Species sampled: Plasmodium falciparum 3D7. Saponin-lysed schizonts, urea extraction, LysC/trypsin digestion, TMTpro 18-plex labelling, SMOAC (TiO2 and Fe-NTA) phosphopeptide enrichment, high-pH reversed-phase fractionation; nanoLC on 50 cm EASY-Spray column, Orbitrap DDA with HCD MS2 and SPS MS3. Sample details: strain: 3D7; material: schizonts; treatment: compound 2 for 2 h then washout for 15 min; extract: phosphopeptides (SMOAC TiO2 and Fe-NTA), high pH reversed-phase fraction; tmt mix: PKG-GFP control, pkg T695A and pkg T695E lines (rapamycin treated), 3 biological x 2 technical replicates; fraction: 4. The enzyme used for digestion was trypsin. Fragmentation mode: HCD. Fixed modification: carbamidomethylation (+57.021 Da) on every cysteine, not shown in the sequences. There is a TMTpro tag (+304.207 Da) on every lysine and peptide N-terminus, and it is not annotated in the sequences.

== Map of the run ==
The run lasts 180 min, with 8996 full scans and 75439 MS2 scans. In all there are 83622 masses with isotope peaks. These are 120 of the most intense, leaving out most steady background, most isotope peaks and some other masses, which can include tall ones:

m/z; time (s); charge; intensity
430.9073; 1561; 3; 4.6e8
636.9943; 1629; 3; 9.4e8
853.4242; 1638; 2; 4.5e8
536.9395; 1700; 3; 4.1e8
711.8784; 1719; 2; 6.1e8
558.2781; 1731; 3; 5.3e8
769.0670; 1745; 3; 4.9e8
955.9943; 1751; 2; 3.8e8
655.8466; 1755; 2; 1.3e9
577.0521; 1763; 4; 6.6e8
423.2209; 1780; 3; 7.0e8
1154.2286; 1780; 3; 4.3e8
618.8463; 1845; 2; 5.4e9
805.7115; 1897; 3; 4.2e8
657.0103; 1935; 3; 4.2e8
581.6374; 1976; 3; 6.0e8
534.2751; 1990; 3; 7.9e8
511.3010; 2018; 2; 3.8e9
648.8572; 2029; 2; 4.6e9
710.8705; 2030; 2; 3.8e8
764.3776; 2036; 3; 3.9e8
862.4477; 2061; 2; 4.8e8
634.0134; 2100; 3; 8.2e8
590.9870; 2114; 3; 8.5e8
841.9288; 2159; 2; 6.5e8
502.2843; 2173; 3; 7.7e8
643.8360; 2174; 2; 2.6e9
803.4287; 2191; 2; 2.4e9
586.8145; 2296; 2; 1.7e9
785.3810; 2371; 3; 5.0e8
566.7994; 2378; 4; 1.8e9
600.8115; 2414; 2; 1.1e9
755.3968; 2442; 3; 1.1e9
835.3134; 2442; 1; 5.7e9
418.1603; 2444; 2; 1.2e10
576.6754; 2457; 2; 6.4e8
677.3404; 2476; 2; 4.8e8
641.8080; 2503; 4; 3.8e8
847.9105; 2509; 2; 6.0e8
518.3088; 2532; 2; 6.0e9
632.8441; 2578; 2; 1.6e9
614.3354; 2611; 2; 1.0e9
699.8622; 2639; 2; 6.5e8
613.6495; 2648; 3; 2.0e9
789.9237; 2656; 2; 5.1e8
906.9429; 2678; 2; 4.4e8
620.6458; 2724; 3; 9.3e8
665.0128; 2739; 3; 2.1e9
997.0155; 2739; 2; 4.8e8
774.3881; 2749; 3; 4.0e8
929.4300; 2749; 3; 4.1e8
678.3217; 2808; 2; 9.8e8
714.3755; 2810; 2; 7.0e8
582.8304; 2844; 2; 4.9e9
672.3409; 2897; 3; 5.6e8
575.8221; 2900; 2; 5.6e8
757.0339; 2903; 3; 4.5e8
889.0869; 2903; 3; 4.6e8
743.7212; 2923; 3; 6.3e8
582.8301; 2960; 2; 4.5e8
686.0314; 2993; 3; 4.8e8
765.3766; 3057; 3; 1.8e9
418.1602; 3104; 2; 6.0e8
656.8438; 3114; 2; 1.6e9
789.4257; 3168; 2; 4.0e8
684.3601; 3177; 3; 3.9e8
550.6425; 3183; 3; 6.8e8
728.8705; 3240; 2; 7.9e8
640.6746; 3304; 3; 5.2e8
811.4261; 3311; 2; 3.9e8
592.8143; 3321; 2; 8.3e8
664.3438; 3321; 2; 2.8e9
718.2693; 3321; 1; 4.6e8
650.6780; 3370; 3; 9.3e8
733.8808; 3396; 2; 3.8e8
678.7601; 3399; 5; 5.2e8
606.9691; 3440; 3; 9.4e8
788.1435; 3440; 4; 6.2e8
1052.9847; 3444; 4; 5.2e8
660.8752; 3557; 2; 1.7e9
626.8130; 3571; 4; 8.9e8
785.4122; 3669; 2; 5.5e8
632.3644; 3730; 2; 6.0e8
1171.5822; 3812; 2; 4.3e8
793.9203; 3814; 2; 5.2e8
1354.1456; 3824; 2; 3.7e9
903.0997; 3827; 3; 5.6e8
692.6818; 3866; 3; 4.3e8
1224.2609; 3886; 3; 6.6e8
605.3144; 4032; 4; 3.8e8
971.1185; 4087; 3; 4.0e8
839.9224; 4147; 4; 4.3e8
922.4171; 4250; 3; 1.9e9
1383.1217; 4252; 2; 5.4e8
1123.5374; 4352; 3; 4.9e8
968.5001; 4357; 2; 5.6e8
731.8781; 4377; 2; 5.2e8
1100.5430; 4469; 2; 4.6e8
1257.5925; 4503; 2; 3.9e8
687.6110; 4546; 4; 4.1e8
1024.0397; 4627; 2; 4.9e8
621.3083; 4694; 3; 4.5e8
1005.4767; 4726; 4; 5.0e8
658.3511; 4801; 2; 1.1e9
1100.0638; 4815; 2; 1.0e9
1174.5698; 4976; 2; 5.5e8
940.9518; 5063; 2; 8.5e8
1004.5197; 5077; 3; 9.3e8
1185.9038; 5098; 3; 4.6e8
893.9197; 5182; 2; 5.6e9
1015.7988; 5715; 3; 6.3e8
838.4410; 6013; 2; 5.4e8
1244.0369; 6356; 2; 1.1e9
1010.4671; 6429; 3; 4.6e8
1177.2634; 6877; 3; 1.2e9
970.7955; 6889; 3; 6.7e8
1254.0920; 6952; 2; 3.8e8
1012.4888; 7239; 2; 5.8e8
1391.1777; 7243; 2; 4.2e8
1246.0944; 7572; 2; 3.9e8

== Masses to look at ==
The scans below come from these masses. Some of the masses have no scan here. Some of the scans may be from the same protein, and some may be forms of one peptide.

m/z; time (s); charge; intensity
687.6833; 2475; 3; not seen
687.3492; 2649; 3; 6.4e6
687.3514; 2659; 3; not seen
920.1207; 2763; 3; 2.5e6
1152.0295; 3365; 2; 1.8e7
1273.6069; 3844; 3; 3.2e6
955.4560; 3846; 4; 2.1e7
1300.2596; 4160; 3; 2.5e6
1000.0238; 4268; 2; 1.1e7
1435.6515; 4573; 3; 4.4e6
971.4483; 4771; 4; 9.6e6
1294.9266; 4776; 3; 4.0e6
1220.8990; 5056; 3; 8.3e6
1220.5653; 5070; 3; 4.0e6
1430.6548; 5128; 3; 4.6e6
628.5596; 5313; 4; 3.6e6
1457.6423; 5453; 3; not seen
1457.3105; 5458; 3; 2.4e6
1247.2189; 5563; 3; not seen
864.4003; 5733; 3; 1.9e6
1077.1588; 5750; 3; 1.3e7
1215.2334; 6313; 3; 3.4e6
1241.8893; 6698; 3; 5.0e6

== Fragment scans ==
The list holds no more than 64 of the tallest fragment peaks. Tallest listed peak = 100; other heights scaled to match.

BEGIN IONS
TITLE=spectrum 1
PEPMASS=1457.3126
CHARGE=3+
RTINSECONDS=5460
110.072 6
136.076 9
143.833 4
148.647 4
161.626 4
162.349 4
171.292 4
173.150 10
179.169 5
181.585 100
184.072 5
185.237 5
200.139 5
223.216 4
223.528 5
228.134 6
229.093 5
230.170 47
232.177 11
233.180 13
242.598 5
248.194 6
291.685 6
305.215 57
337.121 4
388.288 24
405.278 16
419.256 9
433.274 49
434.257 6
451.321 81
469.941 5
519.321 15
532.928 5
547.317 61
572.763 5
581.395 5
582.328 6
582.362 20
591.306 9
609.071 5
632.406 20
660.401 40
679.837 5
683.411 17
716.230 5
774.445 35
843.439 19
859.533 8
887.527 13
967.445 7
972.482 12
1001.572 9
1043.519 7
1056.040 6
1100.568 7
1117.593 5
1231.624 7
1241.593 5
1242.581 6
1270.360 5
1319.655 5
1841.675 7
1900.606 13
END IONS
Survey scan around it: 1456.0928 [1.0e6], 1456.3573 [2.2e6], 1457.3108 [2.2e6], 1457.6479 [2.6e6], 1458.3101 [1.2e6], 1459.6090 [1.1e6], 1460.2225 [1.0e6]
Labelled peaks: 136.076: imm. Y, 200.139: internal NI-CO, 228.134: internal NI, 291.685: y2²⁺, 305.215: tag ion, 405.278: a1, 433.274: b1, 451.321: y1, 519.321: a2, 547.317: b2, 582.362: y2, 632.406: a3, 660.401: b3, 683.411: y3, 774.445: b4, 843.439: y4, 859.533: a5, 887.527: b5, 972.482: y5, 1001.572: b6, 1043.519: y6, 1231.624: b8, 1241.593: y8-H3PO4
Rank 1: QNINLNDDNTKDDAS(ph)NYNYEES(ph)AECTMK selected as M+1
How sure: 0.20
Lower-ranked matches: QNINLNDDNTKDDASNYNY(ph)EES(ph)AECTMK selected as M+1, probability 0.15; QNINLNDDNTKDDASNY(ph)NYEES(ph)AECTMK selected as M+1, probability 0.15; QNINLNDDNTKDDASNY(ph)NY(ph)EESAECTMK selected as M+1, probability 0.10
Localization is not certain.
From: MCL1 domain-containing protein, putative (PF3D7_1305000, Q8IER6), if the peptide is right

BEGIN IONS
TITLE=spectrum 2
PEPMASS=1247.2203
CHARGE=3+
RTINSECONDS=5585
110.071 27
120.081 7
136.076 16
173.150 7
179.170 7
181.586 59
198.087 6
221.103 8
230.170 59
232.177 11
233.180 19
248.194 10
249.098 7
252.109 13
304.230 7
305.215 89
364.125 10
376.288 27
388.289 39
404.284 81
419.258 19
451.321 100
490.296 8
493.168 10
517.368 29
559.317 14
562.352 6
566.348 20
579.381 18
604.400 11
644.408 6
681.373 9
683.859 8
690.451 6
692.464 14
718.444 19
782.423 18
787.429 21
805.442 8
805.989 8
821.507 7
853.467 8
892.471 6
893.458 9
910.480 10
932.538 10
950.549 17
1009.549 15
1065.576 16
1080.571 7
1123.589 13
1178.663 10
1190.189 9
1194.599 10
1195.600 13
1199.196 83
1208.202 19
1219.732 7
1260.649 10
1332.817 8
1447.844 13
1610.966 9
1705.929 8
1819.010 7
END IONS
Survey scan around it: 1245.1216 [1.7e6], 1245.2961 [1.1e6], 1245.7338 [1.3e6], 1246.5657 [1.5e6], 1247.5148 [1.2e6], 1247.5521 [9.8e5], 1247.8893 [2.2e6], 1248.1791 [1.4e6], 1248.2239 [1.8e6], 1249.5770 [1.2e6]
Labelled peaks: 110.071: imm. H, 120.081: imm. F, 136.076: imm. Y, 305.215: tag ion, 376.288: a1, 404.284: b1, 451.321: y1, 517.368: b2, 566.348: y2, 604.400: b3, 681.373: y3, 690.451: a4, 718.444: b4, 782.423: y4, 892.471: y5-H2O, 893.458: y5-NH3, 910.480: y5, 1009.549: y6, 1123.589: y7, 1260.649: y8
Rank 1: VISNM(ox)Y(ph)DDFES(ph)NQTNIQHNVQTDDK
How sure: 0.50
Lower-ranked matches: VISNM(ox)Y(ph)DDFESNQT(ph)NIQHNVQTDDK, probability 0.25; VISNM(ox)YDDFES(ph)NQT(ph)NIQHNVQTDDK, probability 0.20
Localization is not certain.
From: MCL1 domain-containing protein, putative (PF3D7_1305000, Q8IER6)

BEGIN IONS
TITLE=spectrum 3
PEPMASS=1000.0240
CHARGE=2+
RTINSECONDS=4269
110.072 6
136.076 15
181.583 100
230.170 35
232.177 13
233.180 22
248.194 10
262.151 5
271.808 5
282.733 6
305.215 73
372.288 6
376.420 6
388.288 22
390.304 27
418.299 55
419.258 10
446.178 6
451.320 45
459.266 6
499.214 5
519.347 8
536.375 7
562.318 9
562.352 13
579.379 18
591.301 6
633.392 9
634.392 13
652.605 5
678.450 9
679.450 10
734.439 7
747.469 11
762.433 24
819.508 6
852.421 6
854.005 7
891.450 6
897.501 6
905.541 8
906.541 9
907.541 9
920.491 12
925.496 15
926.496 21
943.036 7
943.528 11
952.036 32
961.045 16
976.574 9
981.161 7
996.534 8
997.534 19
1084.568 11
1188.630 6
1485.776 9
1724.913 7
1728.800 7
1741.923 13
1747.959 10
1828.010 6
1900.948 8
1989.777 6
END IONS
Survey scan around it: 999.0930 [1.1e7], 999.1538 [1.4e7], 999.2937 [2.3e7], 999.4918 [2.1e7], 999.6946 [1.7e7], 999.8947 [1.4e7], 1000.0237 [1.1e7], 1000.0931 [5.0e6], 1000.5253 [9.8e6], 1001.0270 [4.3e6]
Labelled peaks: 136.076: imm. Y, 305.215: tag ion, 390.304: a1, 418.299: b1, 451.320: y1, 519.347: b2, 562.352: y2-NH3, 579.379: y2, 633.392: b3, 678.450: y3, 734.439: a4, 747.469: y4-H3PO4, 762.433: b4, 897.501: a5, 905.541: y6-H3PO4, 906.541: y6-H3PO4 iso1, 907.541: y6-H3PO4 iso2, 925.496: b5, 976.574: y7-H3PO4, 996.534: b6
Rank 1: ITNEYASAS(ph)VQK
How sure: 0.80
Lower-ranked matches: ITNEYAS(ph)ASVQK, probability 0.20
Localization is not certain.
From: MCL1 domain-containing protein, putative (PF3D7_1305000, Q8IER6)

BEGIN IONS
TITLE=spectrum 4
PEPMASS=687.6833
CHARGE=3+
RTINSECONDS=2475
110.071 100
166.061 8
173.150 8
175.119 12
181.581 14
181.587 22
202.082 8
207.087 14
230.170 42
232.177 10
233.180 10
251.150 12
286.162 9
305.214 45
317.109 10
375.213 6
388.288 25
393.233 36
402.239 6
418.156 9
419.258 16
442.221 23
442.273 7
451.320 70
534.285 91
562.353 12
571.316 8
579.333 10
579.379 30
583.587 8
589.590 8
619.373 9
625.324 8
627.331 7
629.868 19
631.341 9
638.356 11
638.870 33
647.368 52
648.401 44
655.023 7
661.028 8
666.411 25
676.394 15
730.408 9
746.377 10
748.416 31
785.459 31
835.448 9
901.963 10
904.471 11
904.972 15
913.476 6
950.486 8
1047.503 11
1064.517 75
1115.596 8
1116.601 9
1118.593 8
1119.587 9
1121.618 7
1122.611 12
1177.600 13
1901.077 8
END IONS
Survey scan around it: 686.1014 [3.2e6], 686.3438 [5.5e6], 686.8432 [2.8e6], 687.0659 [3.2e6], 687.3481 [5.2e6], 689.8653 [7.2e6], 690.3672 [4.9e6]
Labelled peaks: 110.071: imm. H, 202.082: internal SN, 251.150: internal IH, 305.214: tag ion, 317.109: internal SND, 393.233: y4-H3PO4²⁺, 418.156: internal TSND, 419.258: b1, 442.221: y4²⁺, 451.320: y1, 534.285: b2, 562.353: y2-NH3, 579.379: y2, 619.373: a3, 647.368: b3, 648.401: y3-H3PO4, 730.408: b4-H2O, 746.377: y3, 748.416: b4, 785.459: y4-H3PO4, 835.448: b5, 1064.517: b7, 1177.600: b8
Rank 1: NDITSNDIHS(ph)QK selected as M+1
How sure: 0.99
From: MCL1 domain-containing protein, putative (PF3D7_1305000, Q8IER6)

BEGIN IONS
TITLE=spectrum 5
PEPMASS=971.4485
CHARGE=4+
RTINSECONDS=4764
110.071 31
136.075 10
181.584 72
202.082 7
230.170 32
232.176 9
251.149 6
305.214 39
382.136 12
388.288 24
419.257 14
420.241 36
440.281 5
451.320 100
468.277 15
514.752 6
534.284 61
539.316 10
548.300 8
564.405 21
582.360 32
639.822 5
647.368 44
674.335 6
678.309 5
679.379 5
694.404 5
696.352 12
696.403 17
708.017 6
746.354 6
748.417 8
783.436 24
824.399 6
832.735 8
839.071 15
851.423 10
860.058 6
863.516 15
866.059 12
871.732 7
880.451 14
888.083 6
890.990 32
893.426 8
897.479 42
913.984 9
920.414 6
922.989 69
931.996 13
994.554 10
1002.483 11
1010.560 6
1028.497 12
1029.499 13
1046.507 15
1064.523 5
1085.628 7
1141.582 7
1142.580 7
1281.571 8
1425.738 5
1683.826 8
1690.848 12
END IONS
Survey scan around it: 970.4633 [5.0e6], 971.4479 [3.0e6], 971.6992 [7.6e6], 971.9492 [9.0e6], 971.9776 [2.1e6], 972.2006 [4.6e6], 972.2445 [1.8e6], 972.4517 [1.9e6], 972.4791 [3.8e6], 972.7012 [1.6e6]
Labelled peaks: 110.071: imm. H, 136.075: imm. Y, 305.214: tag ion, 382.136: internal ITS(ph), 419.257: b1, 451.320: y1, 534.284: b2, 582.360: y2, 647.368: b3, 679.379: y3-NH3, 696.403: y3, 748.417: b4, 783.436: y4, 880.451: y5-NH3, 897.479: y5, 1010.560: y6, 1046.507: b7-H3PO4
Rank 1: NDITS(ph)NDIHS(ph)QKDDNEDYINSNMK
How sure: 0.70
Lower-ranked matches: NDITS(ph)NDIHSQKDDNEDY(ph)INSNMK, probability 0.25
Localization is not certain.
From: MCL1 domain-containing protein, putative (PF3D7_1305000, Q8IER6)

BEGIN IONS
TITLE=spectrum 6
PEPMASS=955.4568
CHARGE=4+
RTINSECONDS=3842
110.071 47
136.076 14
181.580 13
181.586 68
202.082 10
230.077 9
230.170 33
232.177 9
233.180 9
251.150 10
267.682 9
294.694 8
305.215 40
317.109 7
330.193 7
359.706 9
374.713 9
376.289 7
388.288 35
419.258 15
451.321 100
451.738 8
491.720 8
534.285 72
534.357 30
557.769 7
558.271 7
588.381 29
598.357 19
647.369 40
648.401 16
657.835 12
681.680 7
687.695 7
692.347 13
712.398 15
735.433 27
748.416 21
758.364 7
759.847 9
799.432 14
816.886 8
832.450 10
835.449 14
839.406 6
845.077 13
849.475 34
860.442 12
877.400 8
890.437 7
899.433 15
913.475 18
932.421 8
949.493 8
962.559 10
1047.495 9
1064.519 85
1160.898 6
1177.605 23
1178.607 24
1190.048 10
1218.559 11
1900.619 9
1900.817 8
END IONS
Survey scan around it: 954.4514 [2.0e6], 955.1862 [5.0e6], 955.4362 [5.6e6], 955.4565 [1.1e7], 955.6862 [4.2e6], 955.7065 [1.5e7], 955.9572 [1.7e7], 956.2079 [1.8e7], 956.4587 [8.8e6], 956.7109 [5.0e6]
Labelled peaks: 110.071: imm. H, 136.076: imm. Y, 202.082: internal SN, 230.077: internal ND, 251.150: internal IH, 305.215: tag ion, 317.109: internal SND, 419.258: b1, 451.321: y1, 534.285: b2, 534.357: y2-CH4SO, 598.357: y2, 647.369: b3, 648.401: y3-CH4SO, 657.835: b9²⁺, 692.347: b10-H3PO4²⁺, 712.398: y3, 735.433: y4-CH4SO, 748.416: b4, 799.432: y4, 835.449: b5, 849.475: y5-CH4SO, 877.400: b17³⁺, 913.475: y5, 949.493: b6, 962.559: y6-CH4SO, 1047.495: b7-NH3, 1064.519: b7, 1177.605: b8, 1178.607: b8 iso1
Rank 1: NDITSNDIHS(ph)QKDDNEDYINSNM(ox)K
How sure: 0.98
From: MCL1 domain-containing protein, putative (PF3D7_1305000, Q8IER6)

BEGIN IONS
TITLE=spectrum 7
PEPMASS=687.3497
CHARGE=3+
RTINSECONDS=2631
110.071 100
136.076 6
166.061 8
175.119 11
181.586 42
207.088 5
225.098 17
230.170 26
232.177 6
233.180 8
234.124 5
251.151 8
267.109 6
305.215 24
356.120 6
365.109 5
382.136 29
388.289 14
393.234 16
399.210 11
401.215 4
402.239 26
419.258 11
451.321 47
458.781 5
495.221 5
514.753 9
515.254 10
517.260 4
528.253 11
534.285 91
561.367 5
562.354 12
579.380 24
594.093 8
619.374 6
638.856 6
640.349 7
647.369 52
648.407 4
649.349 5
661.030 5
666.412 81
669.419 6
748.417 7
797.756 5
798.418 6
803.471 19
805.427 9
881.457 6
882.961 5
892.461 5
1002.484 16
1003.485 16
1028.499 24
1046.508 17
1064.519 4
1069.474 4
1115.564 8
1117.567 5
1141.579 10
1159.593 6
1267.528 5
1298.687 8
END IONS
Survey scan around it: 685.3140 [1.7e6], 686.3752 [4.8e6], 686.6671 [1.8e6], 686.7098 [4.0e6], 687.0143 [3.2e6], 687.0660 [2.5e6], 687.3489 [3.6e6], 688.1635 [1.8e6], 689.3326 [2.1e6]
Compared with scan 6, this peptide measures about 1758.77 Da lighter. Shared peaks include scan 6's b1, b2, b3, b4 and y1.
Labelled peaks: 110.071: imm. H, 207.088: internal HS-H2O, 225.098: internal HS, 251.151: internal IH, 305.215: tag ion, 382.136: internal ITS(ph), 393.234: y4-H2O²⁺, 402.239: y4²⁺, 419.258: b1, 451.321: y1, 458.781: y5²⁺, 517.260: b2-NH3, 534.285: b2, 561.367: y2-H2O, 562.354: y2-NH3, 579.380: y2, 619.374: a3, 647.369: b3, 648.407: y3-H2O, 666.412: y3, 748.417: b4, 803.471: y4, 1046.508: b7-H3PO4, 1159.593: b8-H3PO4
Rank 1: NDITS(ph)NDIHSQK
How sure: 0.95
From: MCL1 domain-containing protein, putative (PF3D7_1305000, Q8IER6)

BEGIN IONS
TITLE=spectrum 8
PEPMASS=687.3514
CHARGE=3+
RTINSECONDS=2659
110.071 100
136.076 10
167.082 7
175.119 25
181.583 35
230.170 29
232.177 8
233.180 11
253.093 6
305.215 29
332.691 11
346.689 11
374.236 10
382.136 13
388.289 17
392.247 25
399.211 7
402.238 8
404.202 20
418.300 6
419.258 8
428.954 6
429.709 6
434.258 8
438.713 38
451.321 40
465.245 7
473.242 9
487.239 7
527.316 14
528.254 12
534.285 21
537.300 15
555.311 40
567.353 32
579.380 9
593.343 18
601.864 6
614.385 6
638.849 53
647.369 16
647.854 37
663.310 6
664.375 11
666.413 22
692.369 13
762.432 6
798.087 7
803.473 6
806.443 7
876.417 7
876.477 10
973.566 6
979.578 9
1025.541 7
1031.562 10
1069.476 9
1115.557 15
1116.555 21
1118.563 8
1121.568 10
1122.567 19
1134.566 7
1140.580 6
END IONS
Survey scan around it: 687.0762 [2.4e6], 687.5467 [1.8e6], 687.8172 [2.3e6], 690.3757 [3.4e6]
Same precursor as scan 7 and at about the same time. Recurring here: that scan's b1, b2, b3, y1, y2, y3, y4 and y4²⁺.
Labelled peaks: 110.071: imm. H, 305.215: tag ion, 382.136: internal ITS(ph), 402.238: y4²⁺, 419.258: b1, 451.321: y1, 534.285: b2, 579.380: y2, 647.369: b3, 666.413: y3, 803.473: y4
Rank 1: NDITS(ph)NDIHSQK
How sure: 0.55
Lower-ranked matches: NDIT(ph)SNDIHSQK, probability 0.45
Localization is not certain.
From: MCL1 domain-containing protein, putative (PF3D7_1305000, Q8IER6)

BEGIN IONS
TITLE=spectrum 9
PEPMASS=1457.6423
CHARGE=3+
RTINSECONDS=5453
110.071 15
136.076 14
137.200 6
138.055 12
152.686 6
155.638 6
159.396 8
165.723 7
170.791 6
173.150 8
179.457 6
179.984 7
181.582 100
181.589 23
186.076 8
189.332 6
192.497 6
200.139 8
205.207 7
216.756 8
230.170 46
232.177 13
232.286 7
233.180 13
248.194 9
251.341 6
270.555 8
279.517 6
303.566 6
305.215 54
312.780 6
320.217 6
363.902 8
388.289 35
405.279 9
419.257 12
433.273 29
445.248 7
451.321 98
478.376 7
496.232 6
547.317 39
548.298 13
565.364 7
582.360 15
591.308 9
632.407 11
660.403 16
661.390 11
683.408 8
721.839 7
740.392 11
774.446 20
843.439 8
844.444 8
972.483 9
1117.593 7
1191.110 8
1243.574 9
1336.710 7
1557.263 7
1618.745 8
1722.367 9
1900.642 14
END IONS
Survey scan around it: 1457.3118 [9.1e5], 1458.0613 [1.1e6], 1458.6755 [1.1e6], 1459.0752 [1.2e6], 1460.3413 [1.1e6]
Labelled peaks: 136.076: imm. Y, 305.215: tag ion, 405.279: a1, 433.273: b1, 451.321: y1, 547.317: b2, 582.360: y2, 632.407: a3, 660.403: b3, 683.408: y3, 774.446: b4, 843.439: y4, 844.444: y4 iso1, 972.483: y5, 1191.110: b16²⁺
Rank 1: QNINLNDDNTKDDASNY(ph)NY(ph)EESAECTMK selected as M+2
How sure: 0.20
Lower-ranked matches: QNINLN(deam)DDNTKDDASNY(ph)NY(ph)EESAECTMK selected as M+1, probability 0.15; QNINLNDDNTKDDASNYNY(ph)EES(ph)AECTMK selected as M+2, probability 0.15; QNINLNDDNTKDDASNY(ph)NYEES(ph)AECTMK selected as M+2, probability 0.10
From: MCL1 domain-containing protein, putative (PF3D7_1305000, Q8IER6), if the peptide is right

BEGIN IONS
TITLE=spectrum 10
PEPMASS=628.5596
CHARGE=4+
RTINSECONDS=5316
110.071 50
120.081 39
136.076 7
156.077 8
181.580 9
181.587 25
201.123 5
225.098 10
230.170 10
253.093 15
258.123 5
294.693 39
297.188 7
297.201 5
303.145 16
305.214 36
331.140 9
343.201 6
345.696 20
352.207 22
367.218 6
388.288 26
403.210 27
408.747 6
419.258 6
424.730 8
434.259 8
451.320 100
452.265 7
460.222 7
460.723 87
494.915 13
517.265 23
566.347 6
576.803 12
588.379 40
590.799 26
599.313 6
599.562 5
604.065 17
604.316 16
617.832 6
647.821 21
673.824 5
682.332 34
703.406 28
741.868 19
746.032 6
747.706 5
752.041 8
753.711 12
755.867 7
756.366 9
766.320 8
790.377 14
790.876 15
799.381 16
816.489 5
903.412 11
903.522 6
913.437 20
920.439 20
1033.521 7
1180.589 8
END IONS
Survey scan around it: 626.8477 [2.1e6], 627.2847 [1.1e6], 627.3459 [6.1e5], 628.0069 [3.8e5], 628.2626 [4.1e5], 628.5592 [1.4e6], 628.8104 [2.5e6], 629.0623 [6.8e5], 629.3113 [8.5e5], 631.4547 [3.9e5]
Labelled peaks: 110.071: imm. H, 120.081: imm. F, 201.123: internal SI, 225.098: internal DH-CO, 253.093: internal DH, 294.693: y2²⁺, 305.214: tag ion, 343.201: y3-H2O²⁺, 345.696: b3²⁺, 352.207: y3²⁺, 403.210: b4²⁺, 408.747: y4²⁺, 451.320: y1, 452.265: y5²⁺, 460.723: b5²⁺, 517.265: b6²⁺, 588.379: y2, 590.799: b7²⁺, 604.065: precursor-H3PO4⁴⁺, 604.316: precursor-H3PO4⁴⁺ iso1, 647.821: b8²⁺, 682.332: b9-H3PO4²⁺, 703.406: y3, 755.867: b10-H3PO4²⁺, 756.366: b10-H3PO4²⁺ iso1, 799.381: b11-H3PO4²⁺, 816.489: y4, 903.412: b5-NH3, 903.522: y5, 913.437: b13-H3PO4²⁺, 920.439: b5, 1033.521: b6, 1180.589: b7
Rank 1: RNDDDIFNS(ph)FSIDHK
How sure: 0.99
From: MCL1 domain-containing protein, putative (PF3D7_1305000, Q8IER6)

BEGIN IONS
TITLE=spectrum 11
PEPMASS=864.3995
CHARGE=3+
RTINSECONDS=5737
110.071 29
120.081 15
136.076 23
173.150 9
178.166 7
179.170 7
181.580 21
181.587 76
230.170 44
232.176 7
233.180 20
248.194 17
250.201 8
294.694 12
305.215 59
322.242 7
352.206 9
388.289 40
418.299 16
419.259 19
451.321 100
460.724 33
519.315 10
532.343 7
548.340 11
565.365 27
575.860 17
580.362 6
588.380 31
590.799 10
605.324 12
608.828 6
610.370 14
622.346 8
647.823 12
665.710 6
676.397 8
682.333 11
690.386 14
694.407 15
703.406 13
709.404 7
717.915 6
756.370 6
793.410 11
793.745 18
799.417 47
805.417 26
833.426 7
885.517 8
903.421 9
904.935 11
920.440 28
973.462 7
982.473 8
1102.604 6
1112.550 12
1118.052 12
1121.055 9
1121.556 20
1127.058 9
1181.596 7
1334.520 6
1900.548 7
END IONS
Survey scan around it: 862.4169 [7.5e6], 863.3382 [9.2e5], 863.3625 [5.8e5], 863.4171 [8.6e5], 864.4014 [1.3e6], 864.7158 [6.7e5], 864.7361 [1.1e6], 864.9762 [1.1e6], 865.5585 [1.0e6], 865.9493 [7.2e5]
Against scan 10, the neutral mass is about 79.97 Da heavier. Recurring here: scan 10's b5²⁺, b7²⁺, b8²⁺, y1, y2, y2²⁺, y3 and y3²⁺.
Labelled peaks: 110.071: imm. H, 120.081: imm. F, 294.694: y2²⁺, 305.215: tag ion, 352.206: y3²⁺, 451.321: y1, 460.724: b5²⁺, 588.380: y2, 590.799: b7²⁺, 647.823: b8²⁺, 682.333: b9-H3PO4²⁺, 690.386: b3, 703.406: y3, 805.417: b4, 885.517: y5-H3PO4, 903.421: b5-NH3, 920.440: b5, 1112.550: y6-H2O
Rank 1: RNDDDIFNS(ph)FS(ph)IDHK
How sure: 0.98
From: MCL1 domain-containing protein, putative (PF3D7_1305000, Q8IER6)

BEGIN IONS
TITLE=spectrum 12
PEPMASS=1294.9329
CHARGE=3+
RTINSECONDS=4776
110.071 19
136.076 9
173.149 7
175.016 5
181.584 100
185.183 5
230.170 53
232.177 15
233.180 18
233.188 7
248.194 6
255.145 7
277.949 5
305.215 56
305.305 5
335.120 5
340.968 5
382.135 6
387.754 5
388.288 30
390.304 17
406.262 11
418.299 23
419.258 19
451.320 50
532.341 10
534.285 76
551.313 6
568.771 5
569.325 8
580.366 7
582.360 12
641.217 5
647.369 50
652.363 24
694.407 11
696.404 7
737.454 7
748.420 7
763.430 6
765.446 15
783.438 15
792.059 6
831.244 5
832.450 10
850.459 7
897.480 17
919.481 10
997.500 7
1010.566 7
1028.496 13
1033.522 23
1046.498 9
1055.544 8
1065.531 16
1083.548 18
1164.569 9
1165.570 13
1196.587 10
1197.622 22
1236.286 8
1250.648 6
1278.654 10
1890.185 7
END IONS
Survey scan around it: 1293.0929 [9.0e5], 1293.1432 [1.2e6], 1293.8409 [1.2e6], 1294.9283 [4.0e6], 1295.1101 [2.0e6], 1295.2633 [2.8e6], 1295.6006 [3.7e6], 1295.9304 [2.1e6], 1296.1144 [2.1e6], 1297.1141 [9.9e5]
Compared with scan 6, this peptide measures about 63.98 Da heavier. Recurring here: that scan's b1, b2, b3, b4 and y1.
Labelled peaks: 110.071: imm. H, 136.076: imm. Y, 305.215: tag ion, 382.135: internal ITS(ph), 419.258: b1, 451.320: y1, 534.285: b2, 582.360: y2, 647.369: b3, 696.404: y3, 748.420: b4, 783.438: y4, 897.480: y5, 1010.566: y6
Rank 1: NDITS(ph)NDIHS(ph)QKDDNEDYINSNMK
How sure: 0.50
Lower-ranked matches: NDITS(ph)NDIHSQKDDNEDY(ph)INSNMK, probability 0.35
Localization is not certain.
From: MCL1 domain-containing protein, putative (PF3D7_1305000, Q8IER6)

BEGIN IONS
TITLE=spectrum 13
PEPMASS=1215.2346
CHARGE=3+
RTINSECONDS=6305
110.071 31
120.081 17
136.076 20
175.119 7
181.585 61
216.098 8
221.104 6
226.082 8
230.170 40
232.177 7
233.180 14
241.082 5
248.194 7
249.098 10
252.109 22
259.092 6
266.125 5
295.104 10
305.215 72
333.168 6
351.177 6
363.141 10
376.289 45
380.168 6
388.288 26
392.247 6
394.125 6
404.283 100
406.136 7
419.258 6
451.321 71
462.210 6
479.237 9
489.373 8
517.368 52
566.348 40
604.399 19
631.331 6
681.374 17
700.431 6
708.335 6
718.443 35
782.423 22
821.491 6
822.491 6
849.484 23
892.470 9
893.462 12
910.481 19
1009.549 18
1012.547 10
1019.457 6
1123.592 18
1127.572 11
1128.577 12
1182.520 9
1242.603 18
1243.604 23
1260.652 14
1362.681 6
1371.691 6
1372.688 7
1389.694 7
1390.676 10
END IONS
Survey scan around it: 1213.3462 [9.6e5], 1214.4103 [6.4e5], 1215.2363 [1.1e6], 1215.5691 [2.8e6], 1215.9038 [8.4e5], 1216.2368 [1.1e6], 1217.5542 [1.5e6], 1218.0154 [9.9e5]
Labelled peaks: 110.071: imm. H, 120.081: imm. F, 136.076: imm. Y, 216.098: internal TN, 252.109: internal HN, 266.125: internal QH, 305.215: tag ion, 351.177: internal HNV, 376.289: a1, 380.168: internal QHN, 394.125: internal YDD, 404.283: b1, 451.321: y1, 479.237: internal QHNV, 489.373: a2, 517.368: b2, 566.348: y2, 604.399: b3, 681.374: y3, 700.431: b4-H2O, 718.443: b4, 782.423: y4, 821.491: a5, 822.491: a5 iso1, 849.484: b5, 892.470: y5-H2O, 893.462: y5-NH3, 910.481: y5, 1009.549: y6, 1012.547: b6, 1123.592: y7, 1127.572: b7, 1128.577: b7 iso1, 1242.603: b8, 1243.604: b8 iso1, 1260.652: y8, 1371.691: y9-NH3, 1372.688: y9-NH3 iso1
Rank 1: VISNMYDDFES(ph)NQTNIQHNVQTDDK
How sure: 0.65
Lower-ranked matches: VISNMYDDFESNQT(ph)NIQHNVQTDDK, probability 0.35
Localization is not certain.
From: MCL1 domain-containing protein, putative (PF3D7_1305000, Q8IER6)

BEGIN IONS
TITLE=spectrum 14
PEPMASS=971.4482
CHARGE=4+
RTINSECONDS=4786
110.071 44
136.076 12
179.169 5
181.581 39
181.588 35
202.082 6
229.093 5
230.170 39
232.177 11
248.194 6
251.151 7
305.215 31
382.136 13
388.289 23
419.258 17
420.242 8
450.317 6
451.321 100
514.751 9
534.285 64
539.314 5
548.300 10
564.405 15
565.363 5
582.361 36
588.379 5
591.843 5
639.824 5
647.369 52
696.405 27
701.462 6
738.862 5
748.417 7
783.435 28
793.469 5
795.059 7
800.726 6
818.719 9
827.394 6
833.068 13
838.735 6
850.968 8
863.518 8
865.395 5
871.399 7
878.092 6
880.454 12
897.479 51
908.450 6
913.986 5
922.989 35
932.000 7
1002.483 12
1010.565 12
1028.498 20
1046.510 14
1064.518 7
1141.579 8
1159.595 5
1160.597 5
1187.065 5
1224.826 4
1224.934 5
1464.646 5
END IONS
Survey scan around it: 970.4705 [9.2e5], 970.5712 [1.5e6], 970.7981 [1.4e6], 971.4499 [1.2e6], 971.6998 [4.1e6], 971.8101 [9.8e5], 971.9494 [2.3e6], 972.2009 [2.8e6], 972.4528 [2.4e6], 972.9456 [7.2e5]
Against scan 6, the neutral mass is about 63.97 Da heavier. The peaks in common include scan 6's b1, b2, b3, b4 and y1.
Labelled peaks: 110.071: imm. H, 136.076: imm. Y, 202.082: internal NS, 251.151: internal IH, 305.215: tag ion, 382.136: internal ITS(ph), 419.258: b1, 451.321: y1, 534.285: b2, 582.361: y2, 647.369: b3, 696.405: y3, 748.417: b4, 783.435: y4, 880.454: y5-NH3, 897.479: y5, 1010.565: y6, 1046.510: b7-H3PO4, 1159.595: b8-H3PO4, 1160.597: b8-H3PO4 iso1
Rank 1: NDITS(ph)NDIHS(ph)QKDDNEDYINSNMK
How sure: 0.75
Lower-ranked matches: NDITS(ph)NDIHSQKDDNEDY(ph)INSNMK, probability 0.20
Localization is not certain.
From: MCL1 domain-containing protein, putative (PF3D7_1305000, Q8IER6)

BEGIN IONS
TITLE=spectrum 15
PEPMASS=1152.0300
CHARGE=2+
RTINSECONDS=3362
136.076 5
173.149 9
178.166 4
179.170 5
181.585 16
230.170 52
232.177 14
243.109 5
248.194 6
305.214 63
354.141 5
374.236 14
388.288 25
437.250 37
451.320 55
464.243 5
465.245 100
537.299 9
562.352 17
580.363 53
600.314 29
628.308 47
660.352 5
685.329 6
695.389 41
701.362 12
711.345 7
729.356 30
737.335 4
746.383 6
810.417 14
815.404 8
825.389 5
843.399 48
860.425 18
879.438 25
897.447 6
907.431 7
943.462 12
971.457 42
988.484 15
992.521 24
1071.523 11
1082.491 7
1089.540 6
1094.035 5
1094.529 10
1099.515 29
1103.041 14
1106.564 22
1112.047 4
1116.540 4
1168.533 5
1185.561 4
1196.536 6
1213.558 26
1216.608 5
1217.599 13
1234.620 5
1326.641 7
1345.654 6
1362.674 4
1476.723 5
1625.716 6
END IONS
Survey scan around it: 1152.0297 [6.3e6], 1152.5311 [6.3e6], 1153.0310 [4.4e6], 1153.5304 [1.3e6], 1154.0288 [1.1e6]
Labelled peaks: 136.076: imm. Y, 243.109: internal NQ, 305.214: tag ion, 437.250: a1, 451.320: y1, 465.245: b1, 562.352: y2-H2O, 580.363: y2, 600.314: a2, 628.308: b2, 695.389: y3, 701.362: a3, 711.345: b3-H2O, 729.356: b3, 810.417: y4, 815.404: a4, 825.389: b4-H2O, 843.399: b4, 879.438: y5-H3PO4, 943.462: a5, 971.457: b5, 992.521: y6-H3PO4, 1071.523: a6, 1082.491: b6-NH3, 1099.515: b6, 1103.041: precursor-H3PO4²⁺, 1106.564: y7-H3PO4, 1185.561: a7, 1196.536: b7-NH3, 1213.558: b7, 1234.620: y8-H3PO4, 1326.641: b8, 1362.674: y9-H3PO4, 1476.723: y10-H3PO4, 1625.716: b11-H3PO4
Rank 1: CYTNQQNLS(ph)DDEK
How sure: 0.99
From: MCL1 domain-containing protein, putative (PF3D7_1305000, Q8IER6)

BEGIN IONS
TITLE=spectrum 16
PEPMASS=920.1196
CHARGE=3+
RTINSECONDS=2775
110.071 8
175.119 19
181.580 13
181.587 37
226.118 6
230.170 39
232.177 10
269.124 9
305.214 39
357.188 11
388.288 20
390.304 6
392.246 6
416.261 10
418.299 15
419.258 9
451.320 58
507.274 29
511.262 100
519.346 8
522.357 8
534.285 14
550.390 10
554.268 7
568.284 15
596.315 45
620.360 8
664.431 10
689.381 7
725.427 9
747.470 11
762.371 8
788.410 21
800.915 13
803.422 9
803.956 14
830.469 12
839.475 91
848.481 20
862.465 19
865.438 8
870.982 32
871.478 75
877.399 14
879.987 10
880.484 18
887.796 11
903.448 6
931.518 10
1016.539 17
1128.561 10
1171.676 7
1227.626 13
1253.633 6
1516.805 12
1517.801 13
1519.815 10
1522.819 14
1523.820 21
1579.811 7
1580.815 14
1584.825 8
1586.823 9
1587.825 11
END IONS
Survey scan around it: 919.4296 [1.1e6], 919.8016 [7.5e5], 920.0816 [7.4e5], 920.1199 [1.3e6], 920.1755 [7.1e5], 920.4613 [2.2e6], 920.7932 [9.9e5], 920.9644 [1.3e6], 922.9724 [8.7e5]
Labelled peaks: 305.214: tag ion, 419.258: b1, 451.320: y1, 522.357: y2, 534.285: b2, 762.371: b4, 800.915: b8²⁺, 865.438: b9²⁺, 931.518: y6-H3PO4
Rank 1: NDNNYKQDEPS(ph)ENAK
How sure: 0.90
From: MCL1 domain-containing protein, putative (PF3D7_1305000, Q8IER6)

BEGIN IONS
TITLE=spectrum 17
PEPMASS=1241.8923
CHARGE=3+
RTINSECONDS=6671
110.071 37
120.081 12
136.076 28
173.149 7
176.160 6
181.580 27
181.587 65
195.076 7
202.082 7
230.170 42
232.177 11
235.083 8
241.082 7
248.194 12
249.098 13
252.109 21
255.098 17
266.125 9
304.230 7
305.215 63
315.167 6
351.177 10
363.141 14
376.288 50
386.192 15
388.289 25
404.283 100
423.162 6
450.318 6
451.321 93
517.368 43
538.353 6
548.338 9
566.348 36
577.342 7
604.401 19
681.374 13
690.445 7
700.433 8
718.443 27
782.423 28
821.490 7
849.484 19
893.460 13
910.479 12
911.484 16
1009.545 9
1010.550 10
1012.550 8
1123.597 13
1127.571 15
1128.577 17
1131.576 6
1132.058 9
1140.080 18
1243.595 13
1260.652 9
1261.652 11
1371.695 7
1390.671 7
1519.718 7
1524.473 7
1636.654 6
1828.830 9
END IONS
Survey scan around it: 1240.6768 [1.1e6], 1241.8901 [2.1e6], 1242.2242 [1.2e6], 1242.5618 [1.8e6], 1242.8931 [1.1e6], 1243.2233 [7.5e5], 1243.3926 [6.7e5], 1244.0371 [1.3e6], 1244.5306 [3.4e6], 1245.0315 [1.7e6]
Labelled peaks: 110.071: imm. H, 120.081: imm. F, 136.076: imm. Y, 202.082: internal SN, 252.109: internal HN, 266.125: internal QH, 305.215: tag ion, 315.167: internal ISN, 351.177: internal HNV, 376.288: a1, 404.283: b1, 451.321: y1, 517.368: b2, 548.338: y2-H2O, 566.348: y2, 604.401: b3, 681.374: y3, 690.445: a4, 700.433: b4-H2O, 718.443: b4, 782.423: y4, 821.490: a5, 849.484: b5, 893.460: y5-NH3, 910.479: y5, 1009.545: y6, 1010.550: y6 iso1, 1012.550: b6, 1123.597: y7, 1127.571: b7, 1128.577: b7 iso1, 1260.652: y8, 1261.652: y8 iso1, 1371.695: y9-NH3
Rank 1: VISNMYDDFES(ph)NQT(ph)NIQHNVQTDDK
How sure: 0.99
From: MCL1 domain-containing protein, putative (PF3D7_1305000, Q8IER6)

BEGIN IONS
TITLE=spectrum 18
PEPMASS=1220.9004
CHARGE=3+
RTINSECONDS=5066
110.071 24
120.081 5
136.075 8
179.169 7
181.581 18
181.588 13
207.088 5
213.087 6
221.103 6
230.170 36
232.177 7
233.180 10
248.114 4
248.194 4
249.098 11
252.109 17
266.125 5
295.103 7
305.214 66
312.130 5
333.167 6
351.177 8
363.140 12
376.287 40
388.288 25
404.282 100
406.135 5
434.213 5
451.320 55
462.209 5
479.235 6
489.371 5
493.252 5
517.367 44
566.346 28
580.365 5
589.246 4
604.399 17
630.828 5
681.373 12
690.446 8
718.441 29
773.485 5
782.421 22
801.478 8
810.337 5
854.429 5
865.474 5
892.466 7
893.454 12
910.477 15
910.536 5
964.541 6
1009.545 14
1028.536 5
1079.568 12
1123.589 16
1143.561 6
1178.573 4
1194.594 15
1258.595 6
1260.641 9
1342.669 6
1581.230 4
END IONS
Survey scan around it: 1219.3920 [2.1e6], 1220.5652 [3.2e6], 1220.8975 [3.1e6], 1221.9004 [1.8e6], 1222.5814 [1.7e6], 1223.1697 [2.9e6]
Labelled peaks: 110.071: imm. H, 120.081: imm. F, 136.075: imm. Y, 252.109: internal HN, 266.125: internal QH, 305.214: tag ion, 351.177: internal HNV, 376.287: a1, 404.282: b1, 451.320: y1, 479.235: internal QHNV, 489.371: a2, 493.252: internal NIQH, 517.367: b2, 566.346: y2, 604.399: b3, 630.828: y8²⁺, 681.373: y3, 690.446: a4, 718.441: b4, 782.421: y4, 801.478: b5-CH4SO, 865.474: b5, 892.466: y5-H2O, 893.454: y5-NH3, 910.477: y5, 964.541: b6-CH4SO, 1009.545: y6, 1028.536: b6, 1079.568: b7-CH4SO, 1123.589: y7, 1143.561: b7, 1194.594: b8-CH4SO, 1258.595: b8, 1260.641: y8
Rank 1: VISNM(ox)YDDFES(ph)NQTNIQHNVQTDDK selected as M+1
How sure: 0.65
Lower-ranked matches: VISNM(ox)YDDFESNQT(ph)NIQHNVQTDDK selected as M+1, probability 0.30
Localization is not certain.
From: MCL1 domain-containing protein, putative (PF3D7_1305000, Q8IER6)

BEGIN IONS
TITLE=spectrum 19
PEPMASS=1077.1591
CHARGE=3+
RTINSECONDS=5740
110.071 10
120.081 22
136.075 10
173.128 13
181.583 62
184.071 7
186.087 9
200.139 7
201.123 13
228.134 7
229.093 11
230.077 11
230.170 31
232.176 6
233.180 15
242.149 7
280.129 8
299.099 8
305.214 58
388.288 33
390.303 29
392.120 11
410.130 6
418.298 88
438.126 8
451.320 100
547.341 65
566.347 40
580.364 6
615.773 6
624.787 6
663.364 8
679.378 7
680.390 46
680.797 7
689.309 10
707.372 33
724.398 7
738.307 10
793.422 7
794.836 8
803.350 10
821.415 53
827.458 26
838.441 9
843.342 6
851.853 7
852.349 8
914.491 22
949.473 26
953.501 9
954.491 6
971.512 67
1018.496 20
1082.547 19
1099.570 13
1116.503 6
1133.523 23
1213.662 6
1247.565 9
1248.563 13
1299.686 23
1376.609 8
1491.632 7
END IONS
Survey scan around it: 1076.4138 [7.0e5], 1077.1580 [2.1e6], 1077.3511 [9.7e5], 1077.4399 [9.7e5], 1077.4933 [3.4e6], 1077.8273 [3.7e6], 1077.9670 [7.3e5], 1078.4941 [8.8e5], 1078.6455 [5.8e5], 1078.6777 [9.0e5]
Labelled peaks: 120.081: imm. F, 173.128: internal IS-CO, 186.087: internal QG, 200.139: internal NI-CO, 201.123: internal IS, 228.134: internal NI, 229.093: internal NN, 230.077: internal DN, 242.149: internal LQ, 305.214: tag ion, 390.303: a1, 418.298: b1, 451.320: y1, 547.341: b2, 566.347: y2, 663.364: y3-NH3, 679.378: a3, 680.390: y3, 707.372: b3, 793.422: a4, 821.415: b4, 827.458: y4, 914.491: y5, 949.473: b5, 953.501: y6-H2O, 954.491: y6-NH3, 971.512: y6, 1018.496: b6-H3PO4, 1082.547: y7-NH3, 1099.570: y7, 1133.523: b7-H3PO4, 1247.565: b8-H3PO4, 1248.563: b8-H3PO4 iso1, 1299.686: y9, 1376.609: b9-H3PO4, 1491.632: b10-H3PO4
Rank 1: IECNQS(ph)DNEDNNISLQGSFNDK
How sure: 0.99
From: MCL1 domain-containing protein, putative (PF3D7_1305000, Q8IER6)

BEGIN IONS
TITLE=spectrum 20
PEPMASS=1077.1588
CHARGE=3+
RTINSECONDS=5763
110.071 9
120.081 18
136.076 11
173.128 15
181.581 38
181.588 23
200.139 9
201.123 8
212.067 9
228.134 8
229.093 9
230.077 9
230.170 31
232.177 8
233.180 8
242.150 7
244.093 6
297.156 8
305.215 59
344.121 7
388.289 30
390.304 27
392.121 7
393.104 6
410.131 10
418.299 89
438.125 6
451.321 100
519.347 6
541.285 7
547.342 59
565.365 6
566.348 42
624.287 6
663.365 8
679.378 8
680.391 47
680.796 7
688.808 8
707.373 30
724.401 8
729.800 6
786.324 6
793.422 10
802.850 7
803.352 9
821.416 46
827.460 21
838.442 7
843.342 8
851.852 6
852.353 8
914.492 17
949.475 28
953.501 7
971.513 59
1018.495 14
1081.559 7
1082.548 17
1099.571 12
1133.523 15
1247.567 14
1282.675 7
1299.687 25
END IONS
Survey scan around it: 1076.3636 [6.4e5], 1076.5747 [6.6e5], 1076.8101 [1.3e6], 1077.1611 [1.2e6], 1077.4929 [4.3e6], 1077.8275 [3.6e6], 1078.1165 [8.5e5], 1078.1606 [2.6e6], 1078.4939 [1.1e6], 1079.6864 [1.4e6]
Same precursor as scan 19 and at about the same time. The peaks in common include that scan's y1, y2, y3, y4, y5, y6, y7 and y9.
Labelled peaks: 120.081: imm. F, 173.128: internal IS-CO, 200.139: internal NI-CO, 201.123: internal IS, 228.134: internal NI, 229.093: internal NN, 230.077: internal DN, 242.150: internal LQ, 244.093: internal NE, 305.215: tag ion, 344.121: internal DNN, 390.304: a1, 418.299: b1, 451.321: y1, 519.347: a2, 541.285: y7-H2O²⁺, 547.342: b2, 566.348: y2, 663.365: y3-NH3, 679.378: a3, 680.391: y3, 707.373: b3, 793.422: a4, 821.416: b4, 827.460: y4, 914.492: y5, 949.475: b5, 953.501: y6-H2O, 971.513: y6, 1018.495: b6-H3PO4, 1081.559: y7-H2O, 1082.548: y7-NH3, 1099.571: y7, 1133.523: b7-H3PO4, 1247.567: b8-H3PO4, 1299.687: y9
Rank 1: IECNQS(ph)DNEDNNISLQGSFNDK
How sure: 0.99
From: MCL1 domain-containing protein, putative (PF3D7_1305000, Q8IER6)

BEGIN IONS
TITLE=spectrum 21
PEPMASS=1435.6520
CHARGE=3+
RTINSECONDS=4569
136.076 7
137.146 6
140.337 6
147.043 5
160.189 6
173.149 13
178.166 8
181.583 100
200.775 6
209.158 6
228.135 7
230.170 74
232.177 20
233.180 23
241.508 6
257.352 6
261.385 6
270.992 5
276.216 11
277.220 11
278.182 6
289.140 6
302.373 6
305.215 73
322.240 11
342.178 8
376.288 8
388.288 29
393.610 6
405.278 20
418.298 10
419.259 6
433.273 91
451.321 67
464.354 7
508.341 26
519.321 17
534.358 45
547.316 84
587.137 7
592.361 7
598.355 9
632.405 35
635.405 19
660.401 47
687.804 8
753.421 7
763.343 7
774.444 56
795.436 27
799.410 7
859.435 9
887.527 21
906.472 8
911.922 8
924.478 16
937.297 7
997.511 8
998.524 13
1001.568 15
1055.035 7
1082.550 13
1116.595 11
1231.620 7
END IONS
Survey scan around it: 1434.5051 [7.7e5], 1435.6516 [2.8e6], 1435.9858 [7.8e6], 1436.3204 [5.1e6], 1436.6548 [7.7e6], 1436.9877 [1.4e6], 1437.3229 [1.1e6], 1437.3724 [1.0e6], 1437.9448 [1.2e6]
Labelled peaks: 136.076: imm. Y, 228.135: internal NI, 305.215: tag ion, 342.178: internal NIN, 405.278: a1, 433.273: b1, 451.321: y1, 519.321: a2, 534.358: y2-CH4SO, 547.316: b2, 598.355: y2, 632.405: a3, 635.405: y3-CH4SO, 660.401: b3, 774.444: b4, 795.436: y4-CH4SO, 859.435: y4, 887.527: b5, 924.478: y5-CH4SO, 1001.568: b6, 1055.035: b13²⁺, 1082.550: y7-CH4SO, 1116.595: b7, 1231.620: b8
Rank 1: QNINLNDDNTKDDASNYNY(ph)EESAECTM(ox)K
How sure: 0.30
Lower-ranked matches: QNINLNDDNTKDDASNYNYEES(ph)AECTM(ox)K, probability 0.20; QNINLNDDNTKDDASNY(ph)NYEESAECTM(ox)K, probability 0.20; QNINLNDDNTKDDAS(ph)NYNYEESAECTM(ox)K, probability 0.15
Localization is not certain.
From: MCL1 domain-containing protein, putative (PF3D7_1305000, Q8IER6)

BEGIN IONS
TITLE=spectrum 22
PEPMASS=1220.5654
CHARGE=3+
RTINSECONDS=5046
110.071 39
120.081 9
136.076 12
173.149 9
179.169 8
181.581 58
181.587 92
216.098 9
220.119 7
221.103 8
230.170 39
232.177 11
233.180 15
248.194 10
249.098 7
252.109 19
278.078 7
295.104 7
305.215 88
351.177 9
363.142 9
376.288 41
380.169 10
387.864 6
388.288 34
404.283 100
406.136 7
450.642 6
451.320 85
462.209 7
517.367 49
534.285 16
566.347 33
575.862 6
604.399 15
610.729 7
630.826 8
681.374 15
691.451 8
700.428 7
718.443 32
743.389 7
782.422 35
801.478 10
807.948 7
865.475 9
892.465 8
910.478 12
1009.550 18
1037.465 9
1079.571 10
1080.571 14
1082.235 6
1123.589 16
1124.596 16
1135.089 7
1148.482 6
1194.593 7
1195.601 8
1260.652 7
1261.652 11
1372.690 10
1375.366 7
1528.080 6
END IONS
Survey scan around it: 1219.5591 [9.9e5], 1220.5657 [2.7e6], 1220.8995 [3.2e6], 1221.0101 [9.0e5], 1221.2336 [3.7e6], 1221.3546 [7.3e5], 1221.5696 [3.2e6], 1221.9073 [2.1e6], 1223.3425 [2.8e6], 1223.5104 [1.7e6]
Labelled peaks: 110.071: imm. H, 120.081: imm. F, 136.076: imm. Y, 216.098: internal TN, 252.109: internal HN, 305.215: tag ion, 351.177: internal HNV, 376.288: a1, 380.169: internal QHN, 404.283: b1, 451.320: y1, 517.367: b2, 566.347: y2, 604.399: b3, 630.826: y8²⁺, 681.374: y3, 700.428: b4-H2O, 718.443: b4, 782.422: y4, 801.478: b5-CH4SO, 865.475: b5, 892.465: y5-H2O, 910.478: y5, 1009.550: y6, 1123.589: y7, 1124.596: y7 iso1, 1260.652: y8, 1261.652: y8 iso1
Rank 1: VISNM(ox)Y(ph)DDFESNQTNIQHNVQTDDK
How sure: 0.40
Lower-ranked matches: VISNM(ox)YDDFES(ph)NQTNIQHNVQTDDK, probability 0.40; VISNM(ox)YDDFESNQT(ph)NIQHNVQTDDK, probability 0.20
Localization is not certain.
From: MCL1 domain-containing protein, putative (PF3D7_1305000, Q8IER6)

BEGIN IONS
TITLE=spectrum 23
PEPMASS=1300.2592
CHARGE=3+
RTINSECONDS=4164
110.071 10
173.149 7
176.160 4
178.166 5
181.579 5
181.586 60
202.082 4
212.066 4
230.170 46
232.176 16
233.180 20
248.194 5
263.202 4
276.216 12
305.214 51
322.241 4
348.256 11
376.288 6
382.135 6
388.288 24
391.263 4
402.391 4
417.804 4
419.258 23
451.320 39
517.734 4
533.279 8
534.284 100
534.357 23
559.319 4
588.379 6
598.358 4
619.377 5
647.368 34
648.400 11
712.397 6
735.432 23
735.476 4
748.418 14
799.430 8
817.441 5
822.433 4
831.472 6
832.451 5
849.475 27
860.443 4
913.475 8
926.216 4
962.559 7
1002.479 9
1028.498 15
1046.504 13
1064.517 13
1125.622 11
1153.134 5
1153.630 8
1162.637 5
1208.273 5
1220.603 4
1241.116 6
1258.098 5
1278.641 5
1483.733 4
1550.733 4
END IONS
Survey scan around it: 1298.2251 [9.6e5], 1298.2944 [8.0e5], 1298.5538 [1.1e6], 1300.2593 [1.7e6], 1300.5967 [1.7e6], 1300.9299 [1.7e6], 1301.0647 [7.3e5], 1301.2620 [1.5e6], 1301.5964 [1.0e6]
Labelled peaks: 110.071: imm. H, 305.214: tag ion, 391.263: a1, 419.258: b1, 451.320: y1, 534.284: b2, 534.357: y2-CH4SO, 598.358: y2, 619.377: a3, 647.368: b3, 648.400: y3-CH4SO, 712.397: y3, 735.432: y4-CH4SO, 748.418: b4, 799.430: y4, 817.441: b5-H2O, 849.475: y5-CH4SO, 913.475: y5, 962.559: y6-CH4SO, 1046.504: b7-H2O, 1064.517: b7
Rank 1: NDITSNDIHS(ph)QKDDNEDY(ph)INSNM(ox)K
How sure: 0.45
Lower-ranked matches: NDITS(ph)NDIHSQKDDNEDY(ph)INSNM(ox)K, probability 0.25; NDITS(ph)NDIHS(ph)QKDDNEDYINSNM(ox)K, probability 0.20
Localization is not certain.
From: MCL1 domain-containing protein, putative (PF3D7_1305000, Q8IER6)

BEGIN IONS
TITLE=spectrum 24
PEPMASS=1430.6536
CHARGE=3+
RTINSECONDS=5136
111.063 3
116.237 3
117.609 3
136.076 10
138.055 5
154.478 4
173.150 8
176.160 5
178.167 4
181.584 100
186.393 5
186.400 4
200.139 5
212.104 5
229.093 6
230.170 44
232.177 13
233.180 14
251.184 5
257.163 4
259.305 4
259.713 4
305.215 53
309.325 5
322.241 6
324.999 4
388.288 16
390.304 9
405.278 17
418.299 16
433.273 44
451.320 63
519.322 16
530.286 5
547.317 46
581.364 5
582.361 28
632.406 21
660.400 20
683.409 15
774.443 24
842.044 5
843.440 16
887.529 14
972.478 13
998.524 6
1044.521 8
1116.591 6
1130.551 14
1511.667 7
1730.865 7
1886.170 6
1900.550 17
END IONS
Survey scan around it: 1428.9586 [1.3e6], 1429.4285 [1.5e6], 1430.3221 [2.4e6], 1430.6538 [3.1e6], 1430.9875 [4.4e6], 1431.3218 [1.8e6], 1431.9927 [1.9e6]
Labelled peaks: 136.076: imm. Y, 305.215: tag ion, 405.278: a1, 433.273: b1, 451.320: y1, 519.322: a2, 530.286: b2-NH3, 547.317: b2, 582.361: y2, 632.406: a3, 660.400: b3, 683.409: y3, 774.443: b4, 843.440: y4, 887.529: b5, 972.478: y5, 1116.591: b7, 1130.551: y7
Rank 1: QNINLNDDNTKDDASNYNY(ph)EESAECTMK selected as M+1
How sure: 0.30
Lower-ranked matches: QNINLNDDNTKDDAS(ph)NYNYEESAECTMK selected as M+1, probability 0.25; QNINLNDDNTKDDASNY(ph)NYEESAECTMK selected as M+1, probability 0.20; QNINLNDDNT(ph)KDDASNYNYEESAECTMK selected as M+1, probability 0.15
Localization is not certain.
From: MCL1 domain-containing protein, putative (PF3D7_1305000, Q8IER6)

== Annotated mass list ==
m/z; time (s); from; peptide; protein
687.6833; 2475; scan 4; NDITSNDIHS(ph)QK selected as M+1; MCL1 domain-containing protein, putative (Q8IER6)
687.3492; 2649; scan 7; NDITS(ph)NDIHSQK; MCL1 domain-containing protein, putative (Q8IER6)
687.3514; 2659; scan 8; NDITS(ph)NDIHSQK (site uncertain); MCL1 domain-containing protein, putative (Q8IER6)
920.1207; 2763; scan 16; NDNNYKQDEPS(ph)ENAK; MCL1 domain-containing protein, putative (Q8IER6)
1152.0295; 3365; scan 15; CYTNQQNLS(ph)DDEK; MCL1 domain-containing protein, putative (Q8IER6)
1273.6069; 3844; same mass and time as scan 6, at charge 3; NDITSNDIHS(ph)QKDDNEDYINSNM(ox)K; MCL1 domain-containing protein, putative (Q8IER6)
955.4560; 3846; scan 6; NDITSNDIHS(ph)QKDDNEDYINSNM(ox)K; MCL1 domain-containing protein, putative (Q8IER6)
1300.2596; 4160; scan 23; NDITSNDIHS(ph)QKDDNEDY(ph)INSNM(ox)K (site uncertain); MCL1 domain-containing protein, putative (Q8IER6)
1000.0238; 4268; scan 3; ITNEYASAS(ph)VQK (site uncertain); MCL1 domain-containing protein, putative (Q8IER6)
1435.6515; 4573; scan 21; QNINLNDDNTKDDASNYNY(ph)EESAECTM(ox)K (site uncertain); MCL1 domain-containing protein, putative (Q8IER6)
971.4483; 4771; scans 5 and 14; NDITS(ph)NDIHS(ph)QKDDNEDYINSNMK (site uncertain); MCL1 domain-containing protein, putative (Q8IER6)
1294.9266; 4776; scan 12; NDITS(ph)NDIHS(ph)QKDDNEDYINSNMK (site uncertain); MCL1 domain-containing protein, putative (Q8IER6)
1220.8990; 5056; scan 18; VISNM(ox)YDDFES(ph)NQTNIQHNVQTDDK selected as M+1 (site uncertain); MCL1 domain-containing protein, putative (Q8IER6)
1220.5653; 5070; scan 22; VISNM(ox)Y(ph)DDFESNQTNIQHNVQTDDK (site uncertain); MCL1 domain-containing protein, putative (Q8IER6)
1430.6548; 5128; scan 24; QNINLNDDNTKDDASNYNY(ph)EESAECTMK selected as M+1 (site uncertain); MCL1 domain-containing protein, putative (Q8IER6)
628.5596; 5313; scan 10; RNDDDIFNS(ph)FSIDHK; MCL1 domain-containing protein, putative (Q8IER6)
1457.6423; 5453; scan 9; QNINLNDDNTKDDASNY(ph)NY(ph)EESAECTMK selected as M+2 (only a guess); MCL1 domain-containing protein, putative (Q8IER6), if the peptide is right
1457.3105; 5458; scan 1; QNINLNDDNTKDDAS(ph)NYNYEES(ph)AECTMK selected as M+1 (only a guess); MCL1 domain-containing protein, putative (Q8IER6), if the peptide is right
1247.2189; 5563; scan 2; VISNM(ox)Y(ph)DDFES(ph)NQTNIQHNVQTDDK (site uncertain); MCL1 domain-containing protein, putative (Q8IER6)
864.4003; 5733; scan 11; RNDDDIFNS(ph)FS(ph)IDHK; MCL1 domain-containing protein, putative (Q8IER6)
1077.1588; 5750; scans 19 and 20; IECNQS(ph)DNEDNNISLQGSFNDK; MCL1 domain-containing protein, putative (Q8IER6)
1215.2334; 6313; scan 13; VISNMYDDFES(ph)NQTNIQHNVQTDDK (site uncertain); MCL1 domain-containing protein, putative (Q8IER6)
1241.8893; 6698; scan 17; VISNMYDDFES(ph)NQT(ph)NIQHNVQTDDK; MCL1 domain-containing protein, putative (Q8IER6)

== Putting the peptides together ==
- Scans 2, 3, 4, 5, 6, 7, 8, 10, 11, 12, 13, 14, 15, 16, 17, 18, 19, 20, 21, 22, 23 and 24: 9 peptides of MCL1 domain-containing protein, putative (PF3D7_1305000, Q8IER6). These scans cover residues 418-439, 493-507, 522-533, 601-643, 663-687, 1063-1086 and 1393-1405 of its 1479 residues. Scans 1 and 9 may belong here too.